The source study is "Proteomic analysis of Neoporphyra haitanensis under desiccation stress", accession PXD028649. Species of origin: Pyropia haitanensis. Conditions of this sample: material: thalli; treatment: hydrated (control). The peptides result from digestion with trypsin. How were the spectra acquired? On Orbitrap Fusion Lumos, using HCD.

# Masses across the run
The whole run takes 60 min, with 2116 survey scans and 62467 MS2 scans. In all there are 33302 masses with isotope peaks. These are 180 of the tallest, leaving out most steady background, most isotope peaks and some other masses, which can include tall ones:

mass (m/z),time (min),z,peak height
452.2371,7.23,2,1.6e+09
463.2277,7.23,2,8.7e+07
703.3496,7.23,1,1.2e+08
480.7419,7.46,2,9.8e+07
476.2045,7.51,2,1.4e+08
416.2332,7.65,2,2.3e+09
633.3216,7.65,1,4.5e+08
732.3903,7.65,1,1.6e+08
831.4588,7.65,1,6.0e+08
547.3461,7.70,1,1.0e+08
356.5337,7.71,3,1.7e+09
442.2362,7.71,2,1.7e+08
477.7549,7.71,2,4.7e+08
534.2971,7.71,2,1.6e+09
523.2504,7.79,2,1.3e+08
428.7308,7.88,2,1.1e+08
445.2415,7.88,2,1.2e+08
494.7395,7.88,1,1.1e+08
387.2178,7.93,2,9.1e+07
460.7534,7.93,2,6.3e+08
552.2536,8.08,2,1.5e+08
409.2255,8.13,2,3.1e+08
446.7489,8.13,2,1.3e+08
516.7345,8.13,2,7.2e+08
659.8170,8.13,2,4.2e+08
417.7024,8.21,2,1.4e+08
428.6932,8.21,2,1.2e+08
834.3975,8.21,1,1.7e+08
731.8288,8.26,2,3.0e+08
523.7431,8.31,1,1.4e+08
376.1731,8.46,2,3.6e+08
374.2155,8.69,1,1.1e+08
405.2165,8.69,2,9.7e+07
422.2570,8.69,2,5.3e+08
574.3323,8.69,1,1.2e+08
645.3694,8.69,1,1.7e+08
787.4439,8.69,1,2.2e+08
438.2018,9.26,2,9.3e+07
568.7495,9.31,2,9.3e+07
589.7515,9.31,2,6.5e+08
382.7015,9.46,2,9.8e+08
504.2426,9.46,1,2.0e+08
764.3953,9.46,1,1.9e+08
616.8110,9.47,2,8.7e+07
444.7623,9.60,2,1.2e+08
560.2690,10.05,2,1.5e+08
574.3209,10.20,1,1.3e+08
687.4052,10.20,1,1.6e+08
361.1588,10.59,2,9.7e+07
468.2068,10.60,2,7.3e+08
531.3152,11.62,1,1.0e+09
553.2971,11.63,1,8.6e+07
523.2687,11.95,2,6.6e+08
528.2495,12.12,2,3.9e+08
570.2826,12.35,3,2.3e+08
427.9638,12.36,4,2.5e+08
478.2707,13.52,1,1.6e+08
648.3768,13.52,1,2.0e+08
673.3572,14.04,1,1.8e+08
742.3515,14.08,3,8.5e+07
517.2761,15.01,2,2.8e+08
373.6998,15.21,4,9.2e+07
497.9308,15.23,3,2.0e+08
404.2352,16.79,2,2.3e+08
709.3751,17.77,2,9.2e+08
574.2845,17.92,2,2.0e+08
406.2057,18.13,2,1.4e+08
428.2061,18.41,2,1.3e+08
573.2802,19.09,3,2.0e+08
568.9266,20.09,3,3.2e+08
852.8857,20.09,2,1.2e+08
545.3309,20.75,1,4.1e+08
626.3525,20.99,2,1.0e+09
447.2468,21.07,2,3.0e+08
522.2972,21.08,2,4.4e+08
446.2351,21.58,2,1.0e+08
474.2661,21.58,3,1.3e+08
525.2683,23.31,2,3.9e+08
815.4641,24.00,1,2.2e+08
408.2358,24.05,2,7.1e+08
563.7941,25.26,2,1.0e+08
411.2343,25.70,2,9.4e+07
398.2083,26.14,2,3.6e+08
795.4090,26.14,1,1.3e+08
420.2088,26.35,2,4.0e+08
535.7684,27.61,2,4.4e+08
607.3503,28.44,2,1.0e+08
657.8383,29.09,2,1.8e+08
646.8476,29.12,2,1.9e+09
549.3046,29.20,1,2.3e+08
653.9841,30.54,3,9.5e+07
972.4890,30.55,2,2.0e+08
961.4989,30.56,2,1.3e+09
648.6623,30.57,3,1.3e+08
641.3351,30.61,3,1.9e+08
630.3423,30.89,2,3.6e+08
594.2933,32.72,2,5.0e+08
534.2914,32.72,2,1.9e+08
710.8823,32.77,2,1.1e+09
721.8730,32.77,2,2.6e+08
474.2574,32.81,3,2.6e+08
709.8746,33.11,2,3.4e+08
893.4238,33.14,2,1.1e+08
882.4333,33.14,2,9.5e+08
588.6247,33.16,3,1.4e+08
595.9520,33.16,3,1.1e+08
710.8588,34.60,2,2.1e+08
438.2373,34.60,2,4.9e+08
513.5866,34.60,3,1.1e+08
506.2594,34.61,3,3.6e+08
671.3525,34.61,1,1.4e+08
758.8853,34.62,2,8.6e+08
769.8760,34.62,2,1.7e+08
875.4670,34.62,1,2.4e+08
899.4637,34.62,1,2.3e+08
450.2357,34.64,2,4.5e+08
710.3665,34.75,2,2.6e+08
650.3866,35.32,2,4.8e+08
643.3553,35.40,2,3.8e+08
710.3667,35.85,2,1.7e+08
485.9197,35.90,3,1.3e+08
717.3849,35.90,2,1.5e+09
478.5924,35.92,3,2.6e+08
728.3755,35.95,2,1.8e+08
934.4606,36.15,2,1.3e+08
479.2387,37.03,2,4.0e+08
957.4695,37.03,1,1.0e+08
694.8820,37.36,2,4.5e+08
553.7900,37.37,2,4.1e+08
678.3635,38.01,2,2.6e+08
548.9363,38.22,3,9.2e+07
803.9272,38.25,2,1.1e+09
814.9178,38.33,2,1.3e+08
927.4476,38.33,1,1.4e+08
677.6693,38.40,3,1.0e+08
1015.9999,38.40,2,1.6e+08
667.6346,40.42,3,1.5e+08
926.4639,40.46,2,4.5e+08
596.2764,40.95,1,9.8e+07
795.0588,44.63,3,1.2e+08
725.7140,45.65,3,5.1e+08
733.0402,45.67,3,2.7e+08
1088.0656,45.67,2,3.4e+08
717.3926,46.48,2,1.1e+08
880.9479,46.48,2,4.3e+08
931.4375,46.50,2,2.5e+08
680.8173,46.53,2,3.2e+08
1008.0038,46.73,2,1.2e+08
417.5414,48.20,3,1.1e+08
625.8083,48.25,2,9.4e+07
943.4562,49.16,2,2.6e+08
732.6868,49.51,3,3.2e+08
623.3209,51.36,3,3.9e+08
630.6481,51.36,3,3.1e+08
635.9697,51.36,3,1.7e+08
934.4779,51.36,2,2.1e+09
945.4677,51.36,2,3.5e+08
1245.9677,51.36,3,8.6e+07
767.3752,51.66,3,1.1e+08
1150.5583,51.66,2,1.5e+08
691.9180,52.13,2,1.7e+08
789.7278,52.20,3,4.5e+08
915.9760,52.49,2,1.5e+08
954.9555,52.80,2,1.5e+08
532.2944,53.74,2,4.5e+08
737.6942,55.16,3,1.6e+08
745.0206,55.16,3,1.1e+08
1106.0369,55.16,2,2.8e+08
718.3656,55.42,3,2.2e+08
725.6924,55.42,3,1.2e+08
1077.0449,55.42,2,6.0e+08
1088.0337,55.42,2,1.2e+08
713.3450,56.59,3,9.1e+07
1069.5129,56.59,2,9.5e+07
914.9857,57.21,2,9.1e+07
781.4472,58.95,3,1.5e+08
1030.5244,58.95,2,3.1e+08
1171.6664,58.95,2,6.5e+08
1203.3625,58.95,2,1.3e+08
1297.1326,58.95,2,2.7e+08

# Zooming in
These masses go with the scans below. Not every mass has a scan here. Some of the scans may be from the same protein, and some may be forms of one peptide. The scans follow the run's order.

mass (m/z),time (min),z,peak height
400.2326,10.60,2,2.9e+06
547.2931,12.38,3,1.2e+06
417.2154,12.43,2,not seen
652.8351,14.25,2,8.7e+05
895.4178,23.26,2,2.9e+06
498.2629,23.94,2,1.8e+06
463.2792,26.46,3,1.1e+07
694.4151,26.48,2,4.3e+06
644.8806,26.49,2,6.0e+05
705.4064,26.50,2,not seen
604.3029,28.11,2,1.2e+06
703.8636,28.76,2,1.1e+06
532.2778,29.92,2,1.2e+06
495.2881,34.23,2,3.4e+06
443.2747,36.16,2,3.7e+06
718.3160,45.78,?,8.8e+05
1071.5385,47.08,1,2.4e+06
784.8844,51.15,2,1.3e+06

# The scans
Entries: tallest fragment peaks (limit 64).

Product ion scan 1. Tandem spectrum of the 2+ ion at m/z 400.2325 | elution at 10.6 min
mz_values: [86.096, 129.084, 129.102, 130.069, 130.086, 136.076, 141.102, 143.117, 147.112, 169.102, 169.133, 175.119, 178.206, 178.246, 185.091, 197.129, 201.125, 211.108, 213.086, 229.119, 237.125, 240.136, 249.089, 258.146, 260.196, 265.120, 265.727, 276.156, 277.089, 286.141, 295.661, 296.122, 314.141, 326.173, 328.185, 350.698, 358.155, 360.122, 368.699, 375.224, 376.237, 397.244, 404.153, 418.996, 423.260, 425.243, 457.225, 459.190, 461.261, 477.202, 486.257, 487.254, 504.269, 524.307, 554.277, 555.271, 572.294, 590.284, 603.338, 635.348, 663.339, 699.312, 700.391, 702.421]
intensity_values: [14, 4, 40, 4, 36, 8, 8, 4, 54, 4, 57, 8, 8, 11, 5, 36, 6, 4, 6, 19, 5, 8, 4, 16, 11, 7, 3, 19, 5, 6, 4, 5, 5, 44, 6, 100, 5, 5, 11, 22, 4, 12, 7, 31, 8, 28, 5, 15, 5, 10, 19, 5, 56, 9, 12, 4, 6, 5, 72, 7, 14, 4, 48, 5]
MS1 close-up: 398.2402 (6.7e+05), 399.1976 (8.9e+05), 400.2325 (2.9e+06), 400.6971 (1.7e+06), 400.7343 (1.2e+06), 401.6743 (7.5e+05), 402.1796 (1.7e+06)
Candidate peptides:
* VPVEVEK [secure]
Protein: Uncharacterized protein (I4F81_002568, A0ACC3BQH6, Pyropia yezoensis)
Assigned peaks: y1-H2O at 129.102, y1-NH3 at 130.086, y1 at 147.112, a2 at 169.133, b2 at 197.129, internal-VE-CO at 201.125, internal-VE-H2O at 211.108, internal-VE at 229.119, y2-H2O at 258.146, y2 at 276.156, internal-PVE at 326.173, internal-VEV at 328.185, y6++ at 350.698, y3 at 375.224, a4 at 397.244, b4 at 425.243, y4-H2O at 486.257, y4 at 504.269, b5 at 524.307, y5 at 603.338, b6-H2O at 635.348, y6 at 700.391

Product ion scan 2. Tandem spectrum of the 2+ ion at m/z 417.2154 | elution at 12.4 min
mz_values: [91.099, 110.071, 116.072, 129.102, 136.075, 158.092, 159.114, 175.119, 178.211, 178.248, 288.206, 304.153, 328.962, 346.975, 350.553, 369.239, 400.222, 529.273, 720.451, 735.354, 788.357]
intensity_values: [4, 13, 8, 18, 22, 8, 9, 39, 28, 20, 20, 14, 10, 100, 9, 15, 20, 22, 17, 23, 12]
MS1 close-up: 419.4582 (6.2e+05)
Candidate peptides: not identified

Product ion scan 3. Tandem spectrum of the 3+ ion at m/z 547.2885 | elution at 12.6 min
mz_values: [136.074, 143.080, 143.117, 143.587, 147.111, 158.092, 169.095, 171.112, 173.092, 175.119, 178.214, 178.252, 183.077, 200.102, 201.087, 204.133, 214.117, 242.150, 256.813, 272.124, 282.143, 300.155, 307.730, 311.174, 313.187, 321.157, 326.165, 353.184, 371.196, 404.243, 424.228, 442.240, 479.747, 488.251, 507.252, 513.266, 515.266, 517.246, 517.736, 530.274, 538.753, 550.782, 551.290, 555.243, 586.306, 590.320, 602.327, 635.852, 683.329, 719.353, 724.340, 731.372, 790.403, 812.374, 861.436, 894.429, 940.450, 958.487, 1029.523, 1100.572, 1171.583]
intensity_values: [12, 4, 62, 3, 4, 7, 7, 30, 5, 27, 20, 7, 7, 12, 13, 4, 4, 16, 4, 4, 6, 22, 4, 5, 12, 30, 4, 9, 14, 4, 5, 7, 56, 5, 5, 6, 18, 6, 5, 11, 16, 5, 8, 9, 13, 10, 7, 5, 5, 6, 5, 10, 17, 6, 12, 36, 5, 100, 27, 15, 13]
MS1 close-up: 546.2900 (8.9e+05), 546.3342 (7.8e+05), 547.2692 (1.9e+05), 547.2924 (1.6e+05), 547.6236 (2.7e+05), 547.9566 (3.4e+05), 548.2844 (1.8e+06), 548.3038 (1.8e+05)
Candidate peptides:
* GLEAPVGGPETASGQLR with an M+1 precursor [probable]
Protein: Uncharacterized protein (I4F81_003185, A0ACC3BSN5, Pyropia yezoensis)
Assigned peaks: a2 at 143.117, y1-NH3 at 158.092, internal-AP at 169.095, b2 at 171.112, internal-TA at 173.092, y1 at 175.119, internal-EA-H2O at 183.077, internal-EA at 201.087, internal-VGG at 214.117, internal-QL at 242.150, b3-H2O at 282.143, b3 at 300.155, b4-H2O at 353.184, b4 at 371.196, y9++ at 479.747, y12++ at 586.306, y8 at 861.436, y9 at 958.487

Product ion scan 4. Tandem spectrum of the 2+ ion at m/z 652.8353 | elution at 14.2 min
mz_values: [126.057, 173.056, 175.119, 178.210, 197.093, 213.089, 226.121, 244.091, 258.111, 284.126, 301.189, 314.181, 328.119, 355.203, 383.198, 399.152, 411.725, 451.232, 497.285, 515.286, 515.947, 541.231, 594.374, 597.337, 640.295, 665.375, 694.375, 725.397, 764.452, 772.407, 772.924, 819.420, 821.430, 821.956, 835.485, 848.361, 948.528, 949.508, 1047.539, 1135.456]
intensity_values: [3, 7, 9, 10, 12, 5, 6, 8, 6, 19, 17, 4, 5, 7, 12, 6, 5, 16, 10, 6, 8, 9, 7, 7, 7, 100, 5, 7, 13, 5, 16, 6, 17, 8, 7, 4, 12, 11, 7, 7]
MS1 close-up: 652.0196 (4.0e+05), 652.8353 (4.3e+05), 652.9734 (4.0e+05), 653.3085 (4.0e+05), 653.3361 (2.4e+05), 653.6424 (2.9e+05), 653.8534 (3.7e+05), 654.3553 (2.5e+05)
Candidate peptides:
* AADPDAVPAPPQR [secure]
Protein: Uncharacterized protein (I4F81_004837, A0ACC3BXF4, Pyropia yezoensis)
Assigned peaks: y1 at 175.119, internal-DP at 213.089, internal-PQ at 226.121, b3 at 258.111, internal-ADP at 284.126, y3-NH3 at 383.198, internal-ADPD at 399.152, y4 at 497.285, y10-H2O++ at 515.286, b6 at 541.231, b7 at 640.295, y6 at 665.375, y7 at 764.452, y8 at 835.485, y10 at 1047.539

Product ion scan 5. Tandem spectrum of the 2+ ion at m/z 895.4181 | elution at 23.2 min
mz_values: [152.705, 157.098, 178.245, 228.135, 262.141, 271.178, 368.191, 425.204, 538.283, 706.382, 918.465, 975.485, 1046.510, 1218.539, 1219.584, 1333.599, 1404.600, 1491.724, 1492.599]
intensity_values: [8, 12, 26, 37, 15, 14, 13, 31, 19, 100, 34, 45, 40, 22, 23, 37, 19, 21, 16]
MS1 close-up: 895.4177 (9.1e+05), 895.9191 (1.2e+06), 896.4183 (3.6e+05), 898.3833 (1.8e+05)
Candidate peptides: unknown

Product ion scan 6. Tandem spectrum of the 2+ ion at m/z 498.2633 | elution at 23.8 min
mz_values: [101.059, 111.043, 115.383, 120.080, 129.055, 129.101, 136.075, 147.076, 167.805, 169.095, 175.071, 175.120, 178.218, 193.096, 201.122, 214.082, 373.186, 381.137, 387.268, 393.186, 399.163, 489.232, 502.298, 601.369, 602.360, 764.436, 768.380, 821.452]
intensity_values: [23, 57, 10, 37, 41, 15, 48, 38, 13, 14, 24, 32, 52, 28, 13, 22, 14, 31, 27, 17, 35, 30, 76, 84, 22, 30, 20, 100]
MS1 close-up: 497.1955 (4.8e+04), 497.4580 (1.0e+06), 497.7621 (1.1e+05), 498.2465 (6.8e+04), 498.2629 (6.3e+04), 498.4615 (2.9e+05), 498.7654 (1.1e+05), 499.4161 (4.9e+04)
Candidate peptides:
* SSGYVDIVR [secure]
Protein: Uncharacterized protein (I4F81_004951, A0ACC3BXW5, Pyropia yezoensis)
Assigned peaks: imm(Y) at 136.075, a2 at 147.076, b2 at 175.071, y1 at 175.120, b3-H2O at 214.082, y3 at 387.268, y4 at 502.298, y5 at 601.369, y6 at 764.436, y7 at 821.452

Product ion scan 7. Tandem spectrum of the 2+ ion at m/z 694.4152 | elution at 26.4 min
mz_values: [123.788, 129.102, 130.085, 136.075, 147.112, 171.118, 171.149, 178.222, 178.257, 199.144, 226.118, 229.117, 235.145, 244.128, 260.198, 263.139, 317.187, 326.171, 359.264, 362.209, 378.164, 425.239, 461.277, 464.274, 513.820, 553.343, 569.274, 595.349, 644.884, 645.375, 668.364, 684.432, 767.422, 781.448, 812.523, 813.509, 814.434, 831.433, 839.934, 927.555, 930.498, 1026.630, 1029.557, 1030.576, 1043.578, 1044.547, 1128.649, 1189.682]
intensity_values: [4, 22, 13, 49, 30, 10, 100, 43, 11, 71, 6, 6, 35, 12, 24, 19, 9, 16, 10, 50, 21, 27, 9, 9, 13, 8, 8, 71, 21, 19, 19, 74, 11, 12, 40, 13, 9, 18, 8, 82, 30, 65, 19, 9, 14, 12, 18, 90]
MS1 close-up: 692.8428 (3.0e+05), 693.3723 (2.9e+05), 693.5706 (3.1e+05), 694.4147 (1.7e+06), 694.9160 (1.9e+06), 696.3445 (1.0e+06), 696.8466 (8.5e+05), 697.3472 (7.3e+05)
Candidate peptides:
* VVYVDKPVEVIK [secure]
Protein: Uncharacterized protein (I4F81_002568, A0ACC3BQH6, Pyropia yezoensis)
Assigned peaks: y1-H2O at 129.102, y1-NH3 at 130.085, imm(Y) at 136.075, y1 at 147.112, a2 at 171.149, b2 at 199.144, internal-VE at 229.117, internal-VY-CO at 235.145, internal-DK at 244.128, y2 at 260.198, internal-VY at 263.139, internal-PVE at 326.171, y3 at 359.264, b3 at 362.209, internal-YVD at 378.164, internal-PVEV at 425.239, b4 at 461.277, y8++ at 464.274, y9++ at 513.820, y10++ at 595.349, y11++ at 644.884, y6 at 684.432, y7 at 812.523, y8 at 927.555, y9 at 1026.630, b9 at 1029.557, b10 at 1128.649, y10 at 1189.682

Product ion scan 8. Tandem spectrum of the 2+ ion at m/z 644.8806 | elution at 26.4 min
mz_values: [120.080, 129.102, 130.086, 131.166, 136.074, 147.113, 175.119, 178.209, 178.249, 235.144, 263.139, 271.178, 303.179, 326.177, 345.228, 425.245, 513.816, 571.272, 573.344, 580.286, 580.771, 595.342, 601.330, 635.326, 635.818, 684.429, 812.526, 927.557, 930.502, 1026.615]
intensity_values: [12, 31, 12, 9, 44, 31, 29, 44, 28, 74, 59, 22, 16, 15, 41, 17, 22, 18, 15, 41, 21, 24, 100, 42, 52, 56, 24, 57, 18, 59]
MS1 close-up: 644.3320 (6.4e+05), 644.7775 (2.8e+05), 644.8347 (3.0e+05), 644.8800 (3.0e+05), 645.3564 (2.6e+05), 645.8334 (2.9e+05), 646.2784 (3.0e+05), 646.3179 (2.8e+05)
Against scan 7, the neutral mass is about 99.07 Da lighter. The two peak together, so the shorter may have broken off the longer in the ion source. Recurring here: that scan's y1, y6, y7, y8, y9, y9++ and y10++. Shifted by that mass: that scan's b3 to 263.139 (b2 here), b9 to 930.502 (b8 here).
Candidate peptides:
* VYVDKPVEVIK [secure]
Protein: Uncharacterized protein (I4F81_002568, A0ACC3BQH6, Pyropia yezoensis)
Assigned peaks: y1-H2O at 129.102, y1-NH3 at 130.086, imm(Y) at 136.074, y1 at 147.113, a2 at 235.144, b2 at 263.139, y9++ at 513.816, y10++ at 595.342, y6 at 684.429, y7 at 812.526, y8 at 927.557, b8 at 930.502, y9 at 1026.615

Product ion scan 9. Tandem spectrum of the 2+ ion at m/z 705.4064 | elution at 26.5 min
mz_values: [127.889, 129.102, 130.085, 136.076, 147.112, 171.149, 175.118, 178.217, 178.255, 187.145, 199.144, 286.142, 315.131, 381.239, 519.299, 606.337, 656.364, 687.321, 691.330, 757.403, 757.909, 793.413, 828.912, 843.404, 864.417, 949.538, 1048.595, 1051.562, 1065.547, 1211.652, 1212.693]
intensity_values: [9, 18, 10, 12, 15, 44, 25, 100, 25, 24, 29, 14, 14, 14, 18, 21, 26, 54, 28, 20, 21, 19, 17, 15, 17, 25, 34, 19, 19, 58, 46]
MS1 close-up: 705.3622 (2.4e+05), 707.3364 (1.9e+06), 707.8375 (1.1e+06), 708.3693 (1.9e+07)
Candidate peptides:
* VVYVDKPVEVIK with a sodium ion in place of a proton (+21.982 Da) (unlocalised) [uncertain]
Protein: Uncharacterized protein (I4F81_002568, A0ACC3BQH6, Pyropia yezoensis), if the peptide is right
Assigned peaks: y1-H2O at 129.102, y1-NH3 at 130.085, imm(Y) at 136.076, y1 at 147.112, a2 at 171.149, b2 at 199.144, y10++ at 606.337, y8 at 949.538, y9 at 1048.595, b9 at 1051.562, y10 at 1211.652

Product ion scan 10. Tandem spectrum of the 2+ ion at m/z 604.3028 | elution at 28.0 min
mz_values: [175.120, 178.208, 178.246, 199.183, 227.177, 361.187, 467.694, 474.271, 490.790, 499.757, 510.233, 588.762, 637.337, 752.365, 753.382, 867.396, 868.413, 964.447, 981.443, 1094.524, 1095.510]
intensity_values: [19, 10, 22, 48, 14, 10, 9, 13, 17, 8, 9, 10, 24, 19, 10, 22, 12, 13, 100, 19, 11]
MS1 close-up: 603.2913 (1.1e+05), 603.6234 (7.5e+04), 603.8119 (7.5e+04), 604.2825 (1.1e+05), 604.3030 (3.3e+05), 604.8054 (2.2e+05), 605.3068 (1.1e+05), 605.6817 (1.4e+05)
Candidate peptides:
* LLNDDYIADR [secure]
Protein: Uncharacterized protein (I4F81_005325, A0ACC3BYV8, Pyropia yezoensis)
Assigned peaks: y1 at 175.120, a2 at 199.183, b2 at 227.177, y3 at 361.187, y4 at 474.271, y5 at 637.337, y6 at 752.365, y7 at 867.396, y8 at 981.443, y9 at 1094.524

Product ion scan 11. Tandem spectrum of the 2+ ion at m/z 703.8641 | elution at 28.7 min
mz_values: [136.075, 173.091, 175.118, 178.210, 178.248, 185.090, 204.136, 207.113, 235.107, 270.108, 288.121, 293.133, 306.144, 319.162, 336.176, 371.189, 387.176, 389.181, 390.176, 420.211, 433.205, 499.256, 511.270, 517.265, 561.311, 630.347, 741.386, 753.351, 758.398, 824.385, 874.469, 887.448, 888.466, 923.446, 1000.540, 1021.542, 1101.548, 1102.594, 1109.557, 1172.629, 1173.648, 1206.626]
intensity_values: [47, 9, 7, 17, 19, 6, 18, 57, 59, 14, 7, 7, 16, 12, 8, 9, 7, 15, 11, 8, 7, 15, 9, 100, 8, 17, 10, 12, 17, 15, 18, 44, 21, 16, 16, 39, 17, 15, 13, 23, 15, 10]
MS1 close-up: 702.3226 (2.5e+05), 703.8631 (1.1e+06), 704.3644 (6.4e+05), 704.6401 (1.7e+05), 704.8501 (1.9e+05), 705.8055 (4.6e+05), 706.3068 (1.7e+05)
Candidate peptides:
* YAATLEQLPTN[Deamidated]GK [secure]
Protein: Uncharacterized protein (I4F81_004837, A0ACC3BXF4, Pyropia yezoensis)
Assigned peaks: imm(Y) at 136.075, internal-AT at 173.091, y2 at 204.136, a2 at 207.113, b2 at 235.107, b3 at 306.144, y3 at 319.162, y7-NH3++ at 371.189, b4-H2O at 389.181, y4 at 420.211, y5-H2O at 499.256, y5 at 517.265, y6 at 630.347, y7-NH3 at 741.386, y7 at 758.398, y8 at 887.448, y9 at 1000.540, y11 at 1172.629

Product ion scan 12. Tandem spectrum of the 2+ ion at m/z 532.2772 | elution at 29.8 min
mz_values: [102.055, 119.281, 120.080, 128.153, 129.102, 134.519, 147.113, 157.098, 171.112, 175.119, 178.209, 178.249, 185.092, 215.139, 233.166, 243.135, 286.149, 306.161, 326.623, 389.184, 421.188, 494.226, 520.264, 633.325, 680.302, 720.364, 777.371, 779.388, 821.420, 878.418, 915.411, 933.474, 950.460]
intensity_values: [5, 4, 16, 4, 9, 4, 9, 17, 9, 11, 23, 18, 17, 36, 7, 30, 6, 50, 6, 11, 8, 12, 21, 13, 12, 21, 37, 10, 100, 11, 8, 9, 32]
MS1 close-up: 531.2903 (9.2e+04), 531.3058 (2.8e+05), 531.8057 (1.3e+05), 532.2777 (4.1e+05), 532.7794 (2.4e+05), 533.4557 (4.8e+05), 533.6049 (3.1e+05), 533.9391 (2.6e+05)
Candidate peptides:
* IETSLVDMR [secure]
Protein: Uncharacterized protein (I4F81_004951, A0ACC3BXW5, Pyropia yezoensis)
Assigned peaks: imm(E) at 102.055, y1 at 175.119, a2 at 215.139, b2 at 243.135, y2 at 306.161, y3 at 421.188, y6 at 720.364, y7 at 821.420, y8 at 950.460

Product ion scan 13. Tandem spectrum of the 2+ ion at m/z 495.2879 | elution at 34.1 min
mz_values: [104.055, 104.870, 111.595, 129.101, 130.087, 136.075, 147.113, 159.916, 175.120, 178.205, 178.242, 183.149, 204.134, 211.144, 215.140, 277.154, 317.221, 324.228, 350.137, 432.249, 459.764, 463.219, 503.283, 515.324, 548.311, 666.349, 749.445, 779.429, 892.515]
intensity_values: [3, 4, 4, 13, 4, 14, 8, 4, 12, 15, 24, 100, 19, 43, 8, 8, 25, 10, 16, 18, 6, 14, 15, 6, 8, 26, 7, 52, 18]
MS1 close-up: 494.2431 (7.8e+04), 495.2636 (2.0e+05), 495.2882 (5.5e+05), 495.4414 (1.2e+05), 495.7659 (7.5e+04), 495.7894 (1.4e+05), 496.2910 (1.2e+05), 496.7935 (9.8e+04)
Candidate peptides:
* PILYADLGK [secure]
Protein: Uncharacterized protein (I4F81_005325, A0ACC3BYV8, Pyropia yezoensis)
Assigned peaks: y1-H2O at 129.101, y1-NH3 at 130.087, imm(Y) at 136.075, y1 at 147.113, a2 at 183.149, y2 at 204.134, b2 at 211.144, internal-LY at 277.154, y3 at 317.221, b3 at 324.228, internal-YAD at 350.137, y4 at 432.249, internal-LYAD at 463.219, y5 at 503.283, y6 at 666.349, y7 at 779.429, y8 at 892.515

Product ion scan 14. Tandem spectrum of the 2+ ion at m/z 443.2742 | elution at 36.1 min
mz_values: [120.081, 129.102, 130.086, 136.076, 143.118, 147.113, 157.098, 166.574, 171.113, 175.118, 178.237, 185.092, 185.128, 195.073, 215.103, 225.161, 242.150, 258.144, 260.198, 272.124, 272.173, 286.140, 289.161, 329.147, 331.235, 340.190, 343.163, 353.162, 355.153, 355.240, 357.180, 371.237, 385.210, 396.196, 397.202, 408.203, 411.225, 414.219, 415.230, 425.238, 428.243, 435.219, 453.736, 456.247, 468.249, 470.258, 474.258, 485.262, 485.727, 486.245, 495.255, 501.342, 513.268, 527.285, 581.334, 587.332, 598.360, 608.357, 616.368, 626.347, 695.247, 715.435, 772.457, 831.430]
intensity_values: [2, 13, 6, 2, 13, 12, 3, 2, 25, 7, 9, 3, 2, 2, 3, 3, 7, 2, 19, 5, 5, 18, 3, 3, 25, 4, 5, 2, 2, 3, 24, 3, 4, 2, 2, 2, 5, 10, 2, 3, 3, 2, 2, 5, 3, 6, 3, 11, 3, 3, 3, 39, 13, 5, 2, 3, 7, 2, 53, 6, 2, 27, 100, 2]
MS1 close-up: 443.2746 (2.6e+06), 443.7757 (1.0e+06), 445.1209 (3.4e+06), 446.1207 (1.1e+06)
Candidate peptides:
* LGVDGLALK [secure]
Protein: Uncharacterized protein (I4F81_005325, A0ACC3BYV8, Pyropia yezoensis)
Assigned peaks: y1-H2O at 129.102, y1-NH3 at 130.086, a2 at 143.118, y1 at 147.113, internal-GV at 157.098, b2 at 171.113, internal-LA at 185.128, internal-VD at 215.103, internal-GLA at 242.150, y2 at 260.198, internal-GVD at 272.124, internal-DGL at 286.140, internal-GVDG at 329.147, y3 at 331.235, internal-DGLA at 357.180, b4 at 385.210, y5 at 501.342, y6-H2O at 598.360, y6 at 616.368, b7 at 626.347, y7 at 715.435, y8 at 772.457

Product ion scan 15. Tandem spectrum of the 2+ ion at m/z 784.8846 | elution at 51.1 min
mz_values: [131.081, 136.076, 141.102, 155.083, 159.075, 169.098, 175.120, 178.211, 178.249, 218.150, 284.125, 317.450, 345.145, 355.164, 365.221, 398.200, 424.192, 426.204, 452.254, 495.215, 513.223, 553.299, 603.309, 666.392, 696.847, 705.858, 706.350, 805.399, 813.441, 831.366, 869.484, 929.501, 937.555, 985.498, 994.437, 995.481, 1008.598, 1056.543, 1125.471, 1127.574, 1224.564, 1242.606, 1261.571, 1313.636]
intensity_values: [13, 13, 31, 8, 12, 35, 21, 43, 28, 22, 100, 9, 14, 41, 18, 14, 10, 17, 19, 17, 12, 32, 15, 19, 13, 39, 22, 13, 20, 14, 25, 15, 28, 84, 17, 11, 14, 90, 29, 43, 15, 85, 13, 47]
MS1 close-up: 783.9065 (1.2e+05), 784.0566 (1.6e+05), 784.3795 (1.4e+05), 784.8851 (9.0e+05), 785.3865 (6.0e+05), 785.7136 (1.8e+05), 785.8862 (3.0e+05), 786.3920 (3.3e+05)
Candidate peptides:
* SAPADAAGDFITSFAK [secure]
Protein: Uncharacterized protein (I4F81_004837, A0ACC3BXF4, Pyropia yezoensis)
Assigned peaks: a2 at 131.081, internal-AP-CO at 141.102, b2 at 159.075, internal-AP at 169.098, y2 at 218.150, internal-PAD at 284.125, internal-APAD at 355.164, y3 at 365.221, y4 at 452.254, b6-H2O at 495.215, b6 at 513.223, y5 at 553.299, y6 at 666.392, y14-H2O++ at 696.847, y14++ at 705.858, y7 at 813.441, y9 at 985.498, y10 at 1056.543, y11 at 1127.574, y12 at 1242.606, y13 at 1313.636

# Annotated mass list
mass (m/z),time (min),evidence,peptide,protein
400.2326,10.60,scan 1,VPVEVEK,Uncharacterized protein (A0ACC3BQH6)
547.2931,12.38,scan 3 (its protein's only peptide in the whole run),GLEAPVGGPETASGQLR with an M+1 precursor,Uncharacterized protein (A0ACC3BSN5) (rests on one peptide)
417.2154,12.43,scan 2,no label,-
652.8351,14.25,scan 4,AADPDAVPAPPQR,Uncharacterized protein (A0ACC3BXF4)
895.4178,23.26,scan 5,no label,-
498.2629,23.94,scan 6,SSGYVDIVR,Uncharacterized protein (A0ACC3BXW5)
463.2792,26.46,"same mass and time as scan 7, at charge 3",VVYVDKPVEVIK,Uncharacterized protein (A0ACC3BQH6)
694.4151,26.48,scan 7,VVYVDKPVEVIK,Uncharacterized protein (A0ACC3BQH6)
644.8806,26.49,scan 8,VYVDKPVEVIK,Uncharacterized protein (A0ACC3BQH6)
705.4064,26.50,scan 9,"VVYVDKPVEVIK and a sodium ion in place of a proton (+21.982 Da), position not fixed by the fragments (only a guess)","Uncharacterized protein (A0ACC3BQH6), if the peptide is right"
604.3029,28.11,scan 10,LLNDDYIADR,Uncharacterized protein (A0ACC3BYV8)
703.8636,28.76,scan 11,YAATLEQLPTN[Deamidated]GK,Uncharacterized protein (A0ACC3BXF4)
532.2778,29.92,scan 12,IETSLVDMR,Uncharacterized protein (A0ACC3BXW5)
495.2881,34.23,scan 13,PILYADLGK,Uncharacterized protein (A0ACC3BYV8)
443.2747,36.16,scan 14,LGVDGLALK,Uncharacterized protein (A0ACC3BYV8)
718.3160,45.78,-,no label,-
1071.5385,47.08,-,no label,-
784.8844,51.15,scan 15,SAPADAAGDFITSFAK,Uncharacterized protein (A0ACC3BXF4)

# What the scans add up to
- Scans 1, 7 and 8: 3 peptides of Uncharacterized protein (I4F81_002568, A0ACC3BQH6, Pyropia yezoensis). These scans cover residues 570-588 of its 735 residues. Scan 9 may belong here too.
- Scans 4, 11 and 15: 3 peptides of Uncharacterized protein (I4F81_004837, A0ACC3BXF4, Pyropia yezoensis). These scans cover residues 237-249, 430-445 and 467-479 of its 945 residues.
- Scans 6 and 12: 2 peptides of Uncharacterized protein (I4F81_004951, A0ACC3BXW5, Pyropia yezoensis). These scans cover residues 95-112 of its 161 residues.
- Scans 10, 13 and 14: 3 peptides of Uncharacterized protein (I4F81_005325, A0ACC3BYV8, Pyropia yezoensis). These scans cover residues 2-10, 15-24 and 85-93 of its 276 residues.